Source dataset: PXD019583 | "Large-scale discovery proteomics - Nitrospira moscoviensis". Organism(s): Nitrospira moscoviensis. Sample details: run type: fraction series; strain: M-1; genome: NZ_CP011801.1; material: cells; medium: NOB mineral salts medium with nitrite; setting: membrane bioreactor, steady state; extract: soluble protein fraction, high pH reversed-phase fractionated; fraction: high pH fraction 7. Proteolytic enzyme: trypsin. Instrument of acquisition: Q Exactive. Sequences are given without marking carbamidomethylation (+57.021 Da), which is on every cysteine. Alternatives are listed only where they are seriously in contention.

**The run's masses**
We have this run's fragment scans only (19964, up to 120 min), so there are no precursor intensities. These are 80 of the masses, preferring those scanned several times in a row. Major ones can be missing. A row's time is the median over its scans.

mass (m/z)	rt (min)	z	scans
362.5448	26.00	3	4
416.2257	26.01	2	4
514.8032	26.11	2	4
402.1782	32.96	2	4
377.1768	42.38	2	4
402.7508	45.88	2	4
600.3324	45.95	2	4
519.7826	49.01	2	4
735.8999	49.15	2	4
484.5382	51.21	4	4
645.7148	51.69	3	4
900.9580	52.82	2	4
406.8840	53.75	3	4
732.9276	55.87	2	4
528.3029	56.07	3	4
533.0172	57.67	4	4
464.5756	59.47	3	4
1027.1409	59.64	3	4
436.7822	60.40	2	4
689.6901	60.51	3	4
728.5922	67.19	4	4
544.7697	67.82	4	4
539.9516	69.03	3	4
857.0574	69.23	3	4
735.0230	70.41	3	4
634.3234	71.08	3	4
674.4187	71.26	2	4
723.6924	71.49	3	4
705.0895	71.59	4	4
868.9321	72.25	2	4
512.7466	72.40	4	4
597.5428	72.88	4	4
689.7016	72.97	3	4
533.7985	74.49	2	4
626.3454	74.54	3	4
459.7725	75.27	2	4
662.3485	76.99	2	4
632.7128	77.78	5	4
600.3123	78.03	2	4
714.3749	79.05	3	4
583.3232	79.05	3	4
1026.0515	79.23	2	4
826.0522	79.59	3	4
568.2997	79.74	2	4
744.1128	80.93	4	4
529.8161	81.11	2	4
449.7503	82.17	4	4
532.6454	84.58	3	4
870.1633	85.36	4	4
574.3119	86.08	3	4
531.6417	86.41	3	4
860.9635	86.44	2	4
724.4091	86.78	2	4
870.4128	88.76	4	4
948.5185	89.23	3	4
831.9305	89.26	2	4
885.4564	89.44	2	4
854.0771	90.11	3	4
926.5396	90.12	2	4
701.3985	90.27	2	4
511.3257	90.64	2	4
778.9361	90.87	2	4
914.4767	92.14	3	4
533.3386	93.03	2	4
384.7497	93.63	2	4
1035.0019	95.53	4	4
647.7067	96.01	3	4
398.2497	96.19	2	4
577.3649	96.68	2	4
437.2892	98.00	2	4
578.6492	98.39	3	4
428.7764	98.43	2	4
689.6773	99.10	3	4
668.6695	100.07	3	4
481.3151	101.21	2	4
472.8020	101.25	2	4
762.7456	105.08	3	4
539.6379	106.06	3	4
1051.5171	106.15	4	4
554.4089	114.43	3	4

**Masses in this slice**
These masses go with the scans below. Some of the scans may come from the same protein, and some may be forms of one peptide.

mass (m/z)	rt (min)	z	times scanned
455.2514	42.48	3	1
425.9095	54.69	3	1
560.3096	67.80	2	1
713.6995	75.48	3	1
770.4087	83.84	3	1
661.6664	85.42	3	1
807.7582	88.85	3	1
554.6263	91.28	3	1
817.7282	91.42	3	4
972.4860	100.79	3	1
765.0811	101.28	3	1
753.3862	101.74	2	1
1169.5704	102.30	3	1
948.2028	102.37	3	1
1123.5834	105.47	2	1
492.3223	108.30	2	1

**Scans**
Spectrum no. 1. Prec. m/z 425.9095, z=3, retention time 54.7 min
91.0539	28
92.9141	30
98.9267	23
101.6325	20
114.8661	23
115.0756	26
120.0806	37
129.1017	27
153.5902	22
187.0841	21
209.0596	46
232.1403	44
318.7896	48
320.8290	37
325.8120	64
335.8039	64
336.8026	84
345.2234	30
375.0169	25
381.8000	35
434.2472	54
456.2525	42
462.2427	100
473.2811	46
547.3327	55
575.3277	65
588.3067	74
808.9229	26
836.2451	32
Peak annotations:
232.1403 y2 +GR
345.2234 y3 +L
473.2811 y4 +Q
588.3067 y5 +D
462.2427 b4
575.3277 b5 +L
456.2525 y4-NH3
434.2472 a4
547.3327 a5
120.0806 imm F
Best match: RASFLLDQLGR - almost certain
From: Peptidase U62 (pmbA, A0A0K2GA68)

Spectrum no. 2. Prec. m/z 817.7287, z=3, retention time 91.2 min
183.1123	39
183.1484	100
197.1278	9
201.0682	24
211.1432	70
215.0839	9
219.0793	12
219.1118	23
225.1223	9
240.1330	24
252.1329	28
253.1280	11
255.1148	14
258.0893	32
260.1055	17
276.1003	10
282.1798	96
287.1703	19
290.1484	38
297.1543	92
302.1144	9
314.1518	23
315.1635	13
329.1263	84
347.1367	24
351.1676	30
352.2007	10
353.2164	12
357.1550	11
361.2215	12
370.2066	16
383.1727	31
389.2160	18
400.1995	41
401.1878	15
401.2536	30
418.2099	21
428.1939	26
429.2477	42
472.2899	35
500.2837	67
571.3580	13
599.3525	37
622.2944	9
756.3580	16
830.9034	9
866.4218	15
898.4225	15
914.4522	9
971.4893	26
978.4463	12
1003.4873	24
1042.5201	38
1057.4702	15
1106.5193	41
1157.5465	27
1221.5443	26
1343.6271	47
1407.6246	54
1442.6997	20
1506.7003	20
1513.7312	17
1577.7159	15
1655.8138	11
Peak annotations: no ion series assigned
Best match: not identified

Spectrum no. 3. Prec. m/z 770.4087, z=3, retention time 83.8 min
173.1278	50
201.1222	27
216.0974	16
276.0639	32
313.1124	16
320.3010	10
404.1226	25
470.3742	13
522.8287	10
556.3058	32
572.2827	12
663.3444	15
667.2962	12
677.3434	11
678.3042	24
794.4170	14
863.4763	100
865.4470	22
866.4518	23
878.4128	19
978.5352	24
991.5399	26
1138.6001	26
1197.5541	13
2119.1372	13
Peak annotations:
556.3058 y6
794.4170 y8 +TH
865.4470 y9 +A
978.5352 y10 +L
677.3434 y13²⁺ +M(ox)DL
201.1222 b2 +SL
173.1278 a2
216.0974 int. SAG
866.4518 y9 13C
Best match: SLNTNVITLM(ox)DLLATHPSAGPK - highly likely
From: Uncharacterized protein (NITMOv2_4428, A0A0K2GIL4)
Probable co-eluting peptide: DCQFQPFMTIVR/2 at m/z 771.36, with b2 276.0639, b3 404.1226, y7 863.4763, y8 991.5399, y9 1138.6001

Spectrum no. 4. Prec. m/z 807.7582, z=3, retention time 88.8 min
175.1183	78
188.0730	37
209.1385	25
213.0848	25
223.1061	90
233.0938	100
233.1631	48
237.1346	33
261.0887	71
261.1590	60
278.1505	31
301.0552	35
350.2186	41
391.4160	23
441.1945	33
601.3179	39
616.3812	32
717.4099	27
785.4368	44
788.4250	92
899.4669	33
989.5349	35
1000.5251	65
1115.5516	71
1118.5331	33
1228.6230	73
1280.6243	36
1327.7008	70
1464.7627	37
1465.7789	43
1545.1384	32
Peak annotations:
175.1183 y1 +R
601.3179 y5
785.4368 y7 +AL
1000.5251 y9 +TN
1115.5516 y10 +D
1327.7008 y12 +VI
1464.7627 y13 +H
261.0887 b2 +ME
233.0938 a2
209.1385 int. HV-CO
237.1346 int. HV
350.2186 int. VLH
Best match: MEGSQVLVLHVIDTNALAAFHR - highly likely
From: Putative Universal stress protein (NITMOv2_3830, A0A0K2GH90)

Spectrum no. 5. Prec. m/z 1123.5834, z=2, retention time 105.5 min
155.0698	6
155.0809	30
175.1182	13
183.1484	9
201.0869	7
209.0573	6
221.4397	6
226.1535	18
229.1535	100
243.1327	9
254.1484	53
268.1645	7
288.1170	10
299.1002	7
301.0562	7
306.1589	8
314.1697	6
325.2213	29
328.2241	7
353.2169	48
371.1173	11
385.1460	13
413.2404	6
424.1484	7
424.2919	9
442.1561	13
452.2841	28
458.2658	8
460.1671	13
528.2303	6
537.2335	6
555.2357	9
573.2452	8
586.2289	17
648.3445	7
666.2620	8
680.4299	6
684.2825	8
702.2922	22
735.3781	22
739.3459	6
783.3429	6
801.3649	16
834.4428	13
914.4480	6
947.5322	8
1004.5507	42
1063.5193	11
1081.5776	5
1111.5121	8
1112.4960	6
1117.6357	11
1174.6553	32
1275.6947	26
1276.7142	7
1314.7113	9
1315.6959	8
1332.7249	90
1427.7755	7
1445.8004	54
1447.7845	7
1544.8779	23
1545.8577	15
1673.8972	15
Peak annotations:
175.1182 y1 +R
306.1589 y2 +M
648.3445 y5 +TQI
735.3781 y6 +S
834.4428 y7 +V
947.5322 y8 +L
1004.5507 y9 +G
1117.6357 y10 +I
1174.6553 y11 +G
1275.6947 y12 +T
1332.7249 y13 +G
1445.8004 y14 +L
1544.8779 y15 +V
1673.8972 y16 +E
460.1671 b5
573.2452 b6 +L
702.2922 b7 +E
801.3649 b8 +V
914.4480 b9 +L
1314.7113 y13-H2O
1315.6959 y13-NH3
1427.7755 y14-H2O
371.1173 b4-H2O
442.1561 b5-H2O
555.2357 b6-H2O
684.2825 b7-H2O
783.3429 b8-H2O
1111.5121 b12-H2O
201.0869 int. EA
243.1327 int. LE
288.1170 int. SEA
314.1697 int. EAL
413.2404 int. ALEV
Best match: DGSEALEVLGTGIGLVSTQIMR - almost certain
From: Glycosyltransferase 2-like domain-containing protein (NITMOv2_3499, A0A0K2GG19)

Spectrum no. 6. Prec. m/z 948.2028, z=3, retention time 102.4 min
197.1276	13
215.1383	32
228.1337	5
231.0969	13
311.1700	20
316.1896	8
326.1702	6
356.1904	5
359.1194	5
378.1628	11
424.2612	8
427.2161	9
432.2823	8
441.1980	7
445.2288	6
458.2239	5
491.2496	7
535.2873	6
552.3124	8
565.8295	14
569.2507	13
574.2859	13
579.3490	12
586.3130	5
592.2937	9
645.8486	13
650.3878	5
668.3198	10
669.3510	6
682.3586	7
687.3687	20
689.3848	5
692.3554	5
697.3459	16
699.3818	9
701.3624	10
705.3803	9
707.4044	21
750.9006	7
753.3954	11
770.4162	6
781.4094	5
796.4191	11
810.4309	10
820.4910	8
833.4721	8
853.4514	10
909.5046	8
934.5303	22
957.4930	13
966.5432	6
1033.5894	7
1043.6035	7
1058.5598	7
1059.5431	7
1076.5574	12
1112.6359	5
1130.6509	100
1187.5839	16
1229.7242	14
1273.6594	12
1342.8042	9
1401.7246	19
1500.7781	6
Peak annotations:
432.2823 y4
579.3490 y5 +F
650.3878 y6 +A
707.4044 y7 +G
820.4910 y8 +L
934.5303 y9 +N
1033.5894 y10 +V
1130.6509 y11 +P
565.8295 y11²⁺
1229.7242 y12 +V
1342.8042 y13 +L
215.1383 b2 +TI
316.1896 b3 +T
445.2288 b4 +E
592.2937 b5 +F
705.3803 b6 +L
833.4721 b7 +K
1043.6035 b9 +PI
1273.6594 b11 +DD
1401.7246 b12 +Q
701.3624 b12²⁺
1500.7781 b13 +V
750.9006 b13²⁺
689.3848 y7-H2O
1112.6359 y11-H2O
197.1276 b2-H2O
427.2161 b4-H2O
574.2859 b5-H2O
687.3687 b6-H2O
692.3554 b12-H2O²⁺
228.1337 int. QV
231.0969 int. TE
311.1700 int. PVN
326.1702 int. PID
356.1904 int. NLGA
359.1194 int. DDQ
378.1628 int. TEF
441.1980 int. PIDD
491.2496 int. ITEF
552.3124 int. PVNLGA
569.2507 int. PIDDQ
668.3198 int. PIDDQV
Best match: TITEFLKPIDDQVLVPVNLGAFATIK - almost certain
From: Uncharacterized protein (NITMOv2_4428, A0A0K2GIL4)

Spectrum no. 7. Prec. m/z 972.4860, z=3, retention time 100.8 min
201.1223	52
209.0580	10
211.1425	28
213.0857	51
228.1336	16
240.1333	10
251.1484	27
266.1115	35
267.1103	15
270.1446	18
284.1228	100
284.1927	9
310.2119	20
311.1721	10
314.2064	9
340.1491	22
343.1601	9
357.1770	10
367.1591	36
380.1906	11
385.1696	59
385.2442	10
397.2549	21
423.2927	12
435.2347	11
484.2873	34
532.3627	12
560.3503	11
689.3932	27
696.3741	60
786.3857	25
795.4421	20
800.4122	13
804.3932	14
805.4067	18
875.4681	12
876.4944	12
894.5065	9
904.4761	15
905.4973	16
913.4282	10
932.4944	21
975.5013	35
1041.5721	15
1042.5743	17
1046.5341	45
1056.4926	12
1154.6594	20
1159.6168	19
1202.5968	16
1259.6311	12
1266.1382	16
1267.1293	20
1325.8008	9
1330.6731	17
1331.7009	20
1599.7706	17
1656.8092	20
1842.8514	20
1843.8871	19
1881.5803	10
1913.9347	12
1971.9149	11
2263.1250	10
Peak annotations:
397.2549 y3 +HLK
484.2873 y4 +S
904.4761 y7 +CFL
975.5013 y8 +A
1046.5341 y9 +A
1159.6168 y10 +L
1330.6731 y12 +GN
1599.7706 y15 +PGN(deam)
800.4122 y15²⁺
1656.8092 y16 +G
1842.8514 y17 +W
1971.9149 y18 +E
1266.1382 y23²⁺
213.0857 b2 +DP
284.1228 b3 +A
385.1696 b4 +T
1259.6311 b11
913.4282 y17-NH3²⁺
266.1115 b3-H2O
367.1591 b4-H2O
357.1770 a4
201.1223 int. LS
211.1425 int. PL
228.1336 int. NL
251.1484 int. IH
270.1446 int. PAT
310.2119 int. PLV
380.1906 int. IHE
423.2927 int. PLVI
560.3503 int. PLVIH
689.3932 int. PLVIHE
Best match: DPATPLVIHEWGPGN(deam)GNLAACFLSHLK - highly likely
From: Uncharacterized protein (NITMOv2_4428, A0A0K2GIL4)

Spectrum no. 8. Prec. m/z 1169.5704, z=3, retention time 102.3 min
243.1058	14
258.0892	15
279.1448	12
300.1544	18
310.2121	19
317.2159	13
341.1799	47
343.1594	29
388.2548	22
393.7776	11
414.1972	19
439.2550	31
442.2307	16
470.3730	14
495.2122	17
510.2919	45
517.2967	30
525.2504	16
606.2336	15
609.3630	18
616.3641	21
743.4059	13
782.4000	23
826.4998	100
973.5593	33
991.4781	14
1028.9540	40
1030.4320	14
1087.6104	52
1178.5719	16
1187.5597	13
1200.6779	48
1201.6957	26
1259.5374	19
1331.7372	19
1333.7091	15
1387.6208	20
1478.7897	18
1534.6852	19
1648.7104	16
Peak annotations:
317.2159 y3 +VAK
388.2548 y4 +A
517.2967 y5 +E
616.3641 y6 +V
826.4998 y8 +PL
973.5593 y9 +F
1087.6104 y10 +N
1200.6779 y11 +I
1331.7372 y12 +M
1478.7897 y13 +F
442.2307 b4
782.4000 b7 +PDK
1387.6208 b12
1534.6852 b13 +F
1648.7104 b15 +GG
243.1058 int. GGQ
258.0892 int. PC
300.1544 int. VEA
310.2121 int. PLV
341.1799 int. PDK
343.1594 int. LND
439.2550 int. PLVE
510.2919 int. PLVEA
606.2336 int. PCYGQ
Best match: VLNDPDKPCYGQFGGQYSFMINFPLVEAVAK with an M+2 precursor - almost certain
From: Uncharacterized protein (NITMOv2_4428, A0A0K2GIL4)

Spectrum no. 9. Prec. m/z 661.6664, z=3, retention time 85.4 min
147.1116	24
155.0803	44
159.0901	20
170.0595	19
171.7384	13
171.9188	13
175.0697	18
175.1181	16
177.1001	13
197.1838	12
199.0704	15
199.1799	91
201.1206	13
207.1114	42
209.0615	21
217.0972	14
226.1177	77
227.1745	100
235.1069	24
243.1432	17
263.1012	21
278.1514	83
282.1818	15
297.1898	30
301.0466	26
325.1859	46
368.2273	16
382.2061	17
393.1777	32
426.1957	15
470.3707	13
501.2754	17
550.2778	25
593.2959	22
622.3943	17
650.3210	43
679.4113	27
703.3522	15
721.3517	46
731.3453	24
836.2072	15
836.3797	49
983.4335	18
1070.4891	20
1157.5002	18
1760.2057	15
Peak annotations:
147.1116 y1 +K
278.1514 y2 +M
393.1777 y3 +D
593.2959 y5 +TV
650.3210 y6 +G
721.3517 y7 +A
836.3797 y8 +D
983.4335 y9 +F
1070.4891 y10 +S
1157.5002 y11 +S
227.1745 b2 +LL
622.3943 b7
679.4113 b8 +G
703.3522 y7-H2O
199.1799 a2
155.0803 int. PG
175.0697 int. SS
201.1206 int. TV
207.1114 int. FS-CO
217.0972 int. FS-H2O
226.1177 int. APG
235.1069 int. FS
263.1012 int. FD
282.1818 int. LAP
325.1859 int. PGAV
382.2061 int. PGAVG
Best match: LLAPGAVGFSSFDAGTVDMK - almost certain
From: Uncharacterized protein (NITMOv2_4428, A0A0K2GIL4)

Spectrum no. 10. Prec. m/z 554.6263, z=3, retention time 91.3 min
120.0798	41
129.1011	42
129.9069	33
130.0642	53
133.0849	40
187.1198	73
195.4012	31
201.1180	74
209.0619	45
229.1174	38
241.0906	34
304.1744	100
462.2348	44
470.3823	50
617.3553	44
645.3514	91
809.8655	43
Peak annotations:
462.2348 y3 +WEK
304.1744 b2 +RF
201.1180 b3²⁺ +P
645.3514 b5 +PF
129.1011 y1-H2O
617.3553 a5
120.0798 imm F
Best match: RFPPFLDDLVWEK - highly likely
From: Uncharacterized protein (NITMOv2_4428, A0A0K2GIL4)

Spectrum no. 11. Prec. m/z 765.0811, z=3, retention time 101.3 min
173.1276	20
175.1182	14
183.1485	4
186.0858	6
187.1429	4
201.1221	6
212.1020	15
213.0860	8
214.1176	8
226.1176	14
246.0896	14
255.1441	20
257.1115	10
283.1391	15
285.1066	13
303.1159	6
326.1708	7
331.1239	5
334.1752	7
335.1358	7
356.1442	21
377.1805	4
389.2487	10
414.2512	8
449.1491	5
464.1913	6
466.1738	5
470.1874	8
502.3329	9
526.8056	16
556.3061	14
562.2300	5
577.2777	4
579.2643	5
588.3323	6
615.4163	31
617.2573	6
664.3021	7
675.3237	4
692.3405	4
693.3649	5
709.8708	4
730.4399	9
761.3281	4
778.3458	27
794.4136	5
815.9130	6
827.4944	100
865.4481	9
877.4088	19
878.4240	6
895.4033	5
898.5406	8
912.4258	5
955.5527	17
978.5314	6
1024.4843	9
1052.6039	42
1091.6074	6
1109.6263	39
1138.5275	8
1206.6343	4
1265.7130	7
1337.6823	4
Against scan 3, this peptide measures about 15.98 Da lighter. Recurring here: that scan's b2, y6, y8, y9 and y10.
Peak annotations:
556.3061 y6
693.3649 y7 +H
794.4136 y8 +T
865.4481 y9 +A
978.5314 y10 +L
1091.6074 y11 +L
1206.6343 y12 +D
1337.6823 y13 +M
201.1221 b2 +SL
173.1276 a2
Best match: SLNTNVITLMDLLATHPSAGPK - highly likely
From: Uncharacterized protein (NITMOv2_4428, A0A0K2GIL4)

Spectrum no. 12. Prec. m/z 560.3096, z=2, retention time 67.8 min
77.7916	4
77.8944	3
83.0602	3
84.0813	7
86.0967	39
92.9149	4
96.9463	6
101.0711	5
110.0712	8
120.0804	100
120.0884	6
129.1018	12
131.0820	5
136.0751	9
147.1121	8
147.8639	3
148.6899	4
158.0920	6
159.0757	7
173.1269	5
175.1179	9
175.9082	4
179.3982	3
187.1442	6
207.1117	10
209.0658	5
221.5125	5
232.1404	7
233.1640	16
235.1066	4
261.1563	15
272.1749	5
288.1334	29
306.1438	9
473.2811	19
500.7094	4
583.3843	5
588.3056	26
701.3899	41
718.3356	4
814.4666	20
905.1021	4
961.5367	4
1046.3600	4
Relative to scan 1, this peptide measures about 156.10 Da lighter. Recurring here: scan 1's y2, y4 and y5. Moved by the same mass: that scan's b4 to 306.1438 (b3 here).
Peak annotations:
175.1179 y1 +R
232.1404 y2 +G
473.2811 y4 +QL
588.3056 y5 +D
701.3899 y6 +L
814.4666 y7 +L
961.5367 y8 +F
159.0757 b2 +AS
306.1438 b3 +F
158.0920 y1-NH3
288.1334 b3-H2O
131.0820 a2
207.1117 int. SF-CO
233.1640 int. FL-CO
235.1066 int. SF
261.1563 int. FL
86.0967 imm L/I
101.0711 imm Q
120.0804 imm F
Best match: ASFLLDQLGR - almost certain
From: Peptidase U62 (pmbA, A0A0K2GA68)

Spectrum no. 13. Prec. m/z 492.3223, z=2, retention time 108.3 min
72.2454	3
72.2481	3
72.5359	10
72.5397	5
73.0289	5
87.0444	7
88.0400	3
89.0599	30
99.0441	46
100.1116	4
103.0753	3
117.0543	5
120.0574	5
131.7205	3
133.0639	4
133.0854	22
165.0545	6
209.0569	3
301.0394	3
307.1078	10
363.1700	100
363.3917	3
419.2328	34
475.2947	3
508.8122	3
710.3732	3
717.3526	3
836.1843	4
Peak annotations: no ion series assigned
Best match: unknown

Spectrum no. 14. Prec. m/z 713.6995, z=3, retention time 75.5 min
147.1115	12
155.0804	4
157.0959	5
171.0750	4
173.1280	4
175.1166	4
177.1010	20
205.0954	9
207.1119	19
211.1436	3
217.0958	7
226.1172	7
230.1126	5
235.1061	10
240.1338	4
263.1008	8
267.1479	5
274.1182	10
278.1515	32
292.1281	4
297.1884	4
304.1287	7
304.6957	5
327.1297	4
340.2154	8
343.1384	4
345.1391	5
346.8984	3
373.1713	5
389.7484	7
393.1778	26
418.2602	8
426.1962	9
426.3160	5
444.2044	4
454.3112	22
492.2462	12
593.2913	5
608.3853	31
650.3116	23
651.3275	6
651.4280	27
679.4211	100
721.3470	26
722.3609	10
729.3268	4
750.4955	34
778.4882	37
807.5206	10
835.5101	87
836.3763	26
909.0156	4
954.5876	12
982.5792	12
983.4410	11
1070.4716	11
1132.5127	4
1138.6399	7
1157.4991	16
Against scan 9, this peptide measures about 156.10 Da heavier. The peaks in common include that scan's y3, y5, y6, y7, y8, y9, y10 and y11. Moved by the same mass: that scan's b7 to 778.4882 (b8 here), b8 to 835.5101 (b9 here).
Peak annotations:
147.1115 y1 +K
278.1515 y2 +M
393.1778 y3 +D
492.2462 y4 +V
593.2913 y5 +T
650.3116 y6 +G
721.3470 y7 +A
836.3763 y8 +D
983.4410 y9 +F
1070.4716 y10 +S
1157.4991 y11 +S
454.3112 b4
608.3853 b6 +PG
304.6957 b6²⁺
679.4211 b7 +A
340.2154 b7²⁺
778.4882 b8 +V
389.7484 b8²⁺
835.5101 b9 +G
418.2602 b9²⁺
982.5792 b10 +F
1138.6399 b12-H2O
426.3160 a4
651.4280 a7
750.4955 a8
807.5206 a9
954.5876 a10
155.0804 int. PG
157.0959 int. VG
177.1010 int. GF-CO
205.0954 int. GF
207.1119 int. FS-CO
217.0958 int. FS-H2O
226.1172 int. APG
230.1126 int. AGT
235.1061 int. FS
263.1008 int. FD
274.1182 int. GFS-H2O
292.1281 int. GFS
345.1391 int. DAGT
373.1713 int. GTVD
Best match: RLLAPGAVGFSSFDAGTVDMK - almost certain
From: Uncharacterized protein (NITMOv2_4428, A0A0K2GIL4)

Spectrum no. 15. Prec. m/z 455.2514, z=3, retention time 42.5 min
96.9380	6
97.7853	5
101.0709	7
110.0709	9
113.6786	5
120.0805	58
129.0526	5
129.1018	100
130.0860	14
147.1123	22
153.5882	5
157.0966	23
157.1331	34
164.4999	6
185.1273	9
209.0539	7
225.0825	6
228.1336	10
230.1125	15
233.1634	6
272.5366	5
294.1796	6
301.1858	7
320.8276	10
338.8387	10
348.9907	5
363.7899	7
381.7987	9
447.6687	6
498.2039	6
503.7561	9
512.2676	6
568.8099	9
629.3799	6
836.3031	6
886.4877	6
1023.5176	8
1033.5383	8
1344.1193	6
Peak annotations:
147.1123 y1 +K
294.1796 y2 +F
1023.5176 y9
512.2676 y9²⁺
568.8099 y10²⁺ +I
157.0966 b2 +GV
228.1336 b3 +A
130.0860 y1-NH3
503.7561 y9-NH3²⁺
129.1018 a2
157.1331 int. AI-CO
185.1273 int. AI
101.0709 imm Q
120.0805 imm F
Best match: GVAIQGRPSGFFK - highly likely
From: Glycosyltransferase 2-like domain-containing protein (NITMOv2_3499, A0A0K2GG19)

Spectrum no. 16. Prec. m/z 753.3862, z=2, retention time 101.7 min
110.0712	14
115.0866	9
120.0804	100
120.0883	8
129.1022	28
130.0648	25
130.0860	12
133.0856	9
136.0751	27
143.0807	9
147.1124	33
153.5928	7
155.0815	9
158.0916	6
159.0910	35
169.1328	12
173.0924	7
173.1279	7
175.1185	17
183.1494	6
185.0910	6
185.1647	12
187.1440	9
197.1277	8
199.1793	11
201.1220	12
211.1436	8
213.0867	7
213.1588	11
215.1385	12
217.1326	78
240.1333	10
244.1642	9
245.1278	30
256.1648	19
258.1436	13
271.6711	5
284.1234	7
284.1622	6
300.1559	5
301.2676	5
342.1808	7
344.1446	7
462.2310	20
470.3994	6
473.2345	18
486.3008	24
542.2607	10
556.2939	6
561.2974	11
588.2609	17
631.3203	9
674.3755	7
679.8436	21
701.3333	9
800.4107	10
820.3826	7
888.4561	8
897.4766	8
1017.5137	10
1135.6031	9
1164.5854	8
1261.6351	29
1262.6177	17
Peak annotations:
147.1124 y1 +K
462.2310 y3 +WE
561.2974 y4 +V
674.3755 y5 +L
1017.5137 y8 +LDD
1164.5854 y9 +F
1261.6351 y10 +P
631.3203 y10²⁺
679.8436 y11²⁺ +P
245.1278 b2 +FP
342.1808 b3 +P
129.1022 y1-H2O
130.0860 y1-NH3
258.1436 y2-H2O
217.1326 a2
185.1647 int. LV-CO
213.1588 int. LV
344.1446 int. LDD
473.2345 int. PFLD
588.2609 int. PFLDD
120.0804 imm F
159.0910 imm W
Best match: FPPFLDDLVWEK - almost certain
From: Uncharacterized protein (NITMOv2_4428, A0A0K2GIL4)

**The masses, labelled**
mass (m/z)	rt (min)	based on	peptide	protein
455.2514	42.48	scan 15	GVAIQGRPSGFFK	Glycosyltransferase 2-like domain-containing protein (A0A0K2GG19)
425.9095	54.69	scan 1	RASFLLDQLGR	pmbA
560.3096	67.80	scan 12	ASFLLDQLGR	pmbA
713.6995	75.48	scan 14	RLLAPGAVGFSSFDAGTVDMK	Uncharacterized protein (A0A0K2GIL4)
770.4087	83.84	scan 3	SLNTNVITLM(ox)DLLATHPSAGPK	Uncharacterized protein (A0A0K2GIL4)
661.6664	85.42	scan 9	LLAPGAVGFSSFDAGTVDMK	Uncharacterized protein (A0A0K2GIL4)
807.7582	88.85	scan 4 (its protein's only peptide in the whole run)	MEGSQVLVLHVIDTNALAAFHR	Putative Universal stress protein (A0A0K2GH90) (rests on one peptide)
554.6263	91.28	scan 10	RFPPFLDDLVWEK	Uncharacterized protein (A0A0K2GIL4)
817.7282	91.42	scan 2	unlabelled	-
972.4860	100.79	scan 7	DPATPLVIHEWGPGN(deam)GNLAACFLSHLK	Uncharacterized protein (A0A0K2GIL4)
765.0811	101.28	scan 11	SLNTNVITLMDLLATHPSAGPK	Uncharacterized protein (A0A0K2GIL4)
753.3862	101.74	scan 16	FPPFLDDLVWEK	Uncharacterized protein (A0A0K2GIL4)
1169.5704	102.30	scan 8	VLNDPDKPCYGQFGGQYSFMINFPLVEAVAK with an M+2 precursor	Uncharacterized protein (A0A0K2GIL4)
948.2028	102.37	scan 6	TITEFLKPIDDQVLVPVNLGAFATIK	Uncharacterized protein (A0A0K2GIL4)
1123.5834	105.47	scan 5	DGSEALEVLGTGIGLVSTQIMR	Glycosyltransferase 2-like domain-containing protein (A0A0K2GG19)
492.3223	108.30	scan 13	unlabelled	-

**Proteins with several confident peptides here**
- Scans 1 and 12: 2 peptides of Peptidase U62 (pmbA, A0A0K2GA68). These scans cover residues 274-284 of its 461 residues.
- Scans 3, 6, 7, 8, 9, 10, 11, 14 and 16: 8 peptides of Uncharacterized protein (NITMOv2_4428, A0A0K2GIL4). These scans cover residues 87-113, 232-244, 259-284, 288-339 and 358-379 of its 486 residues.
- Scans 5 and 15: 2 peptides of Glycosyltransferase 2-like domain-containing protein (NITMOv2_3499, A0A0K2GG19). These scans cover residues 133-167 of its 338 residues.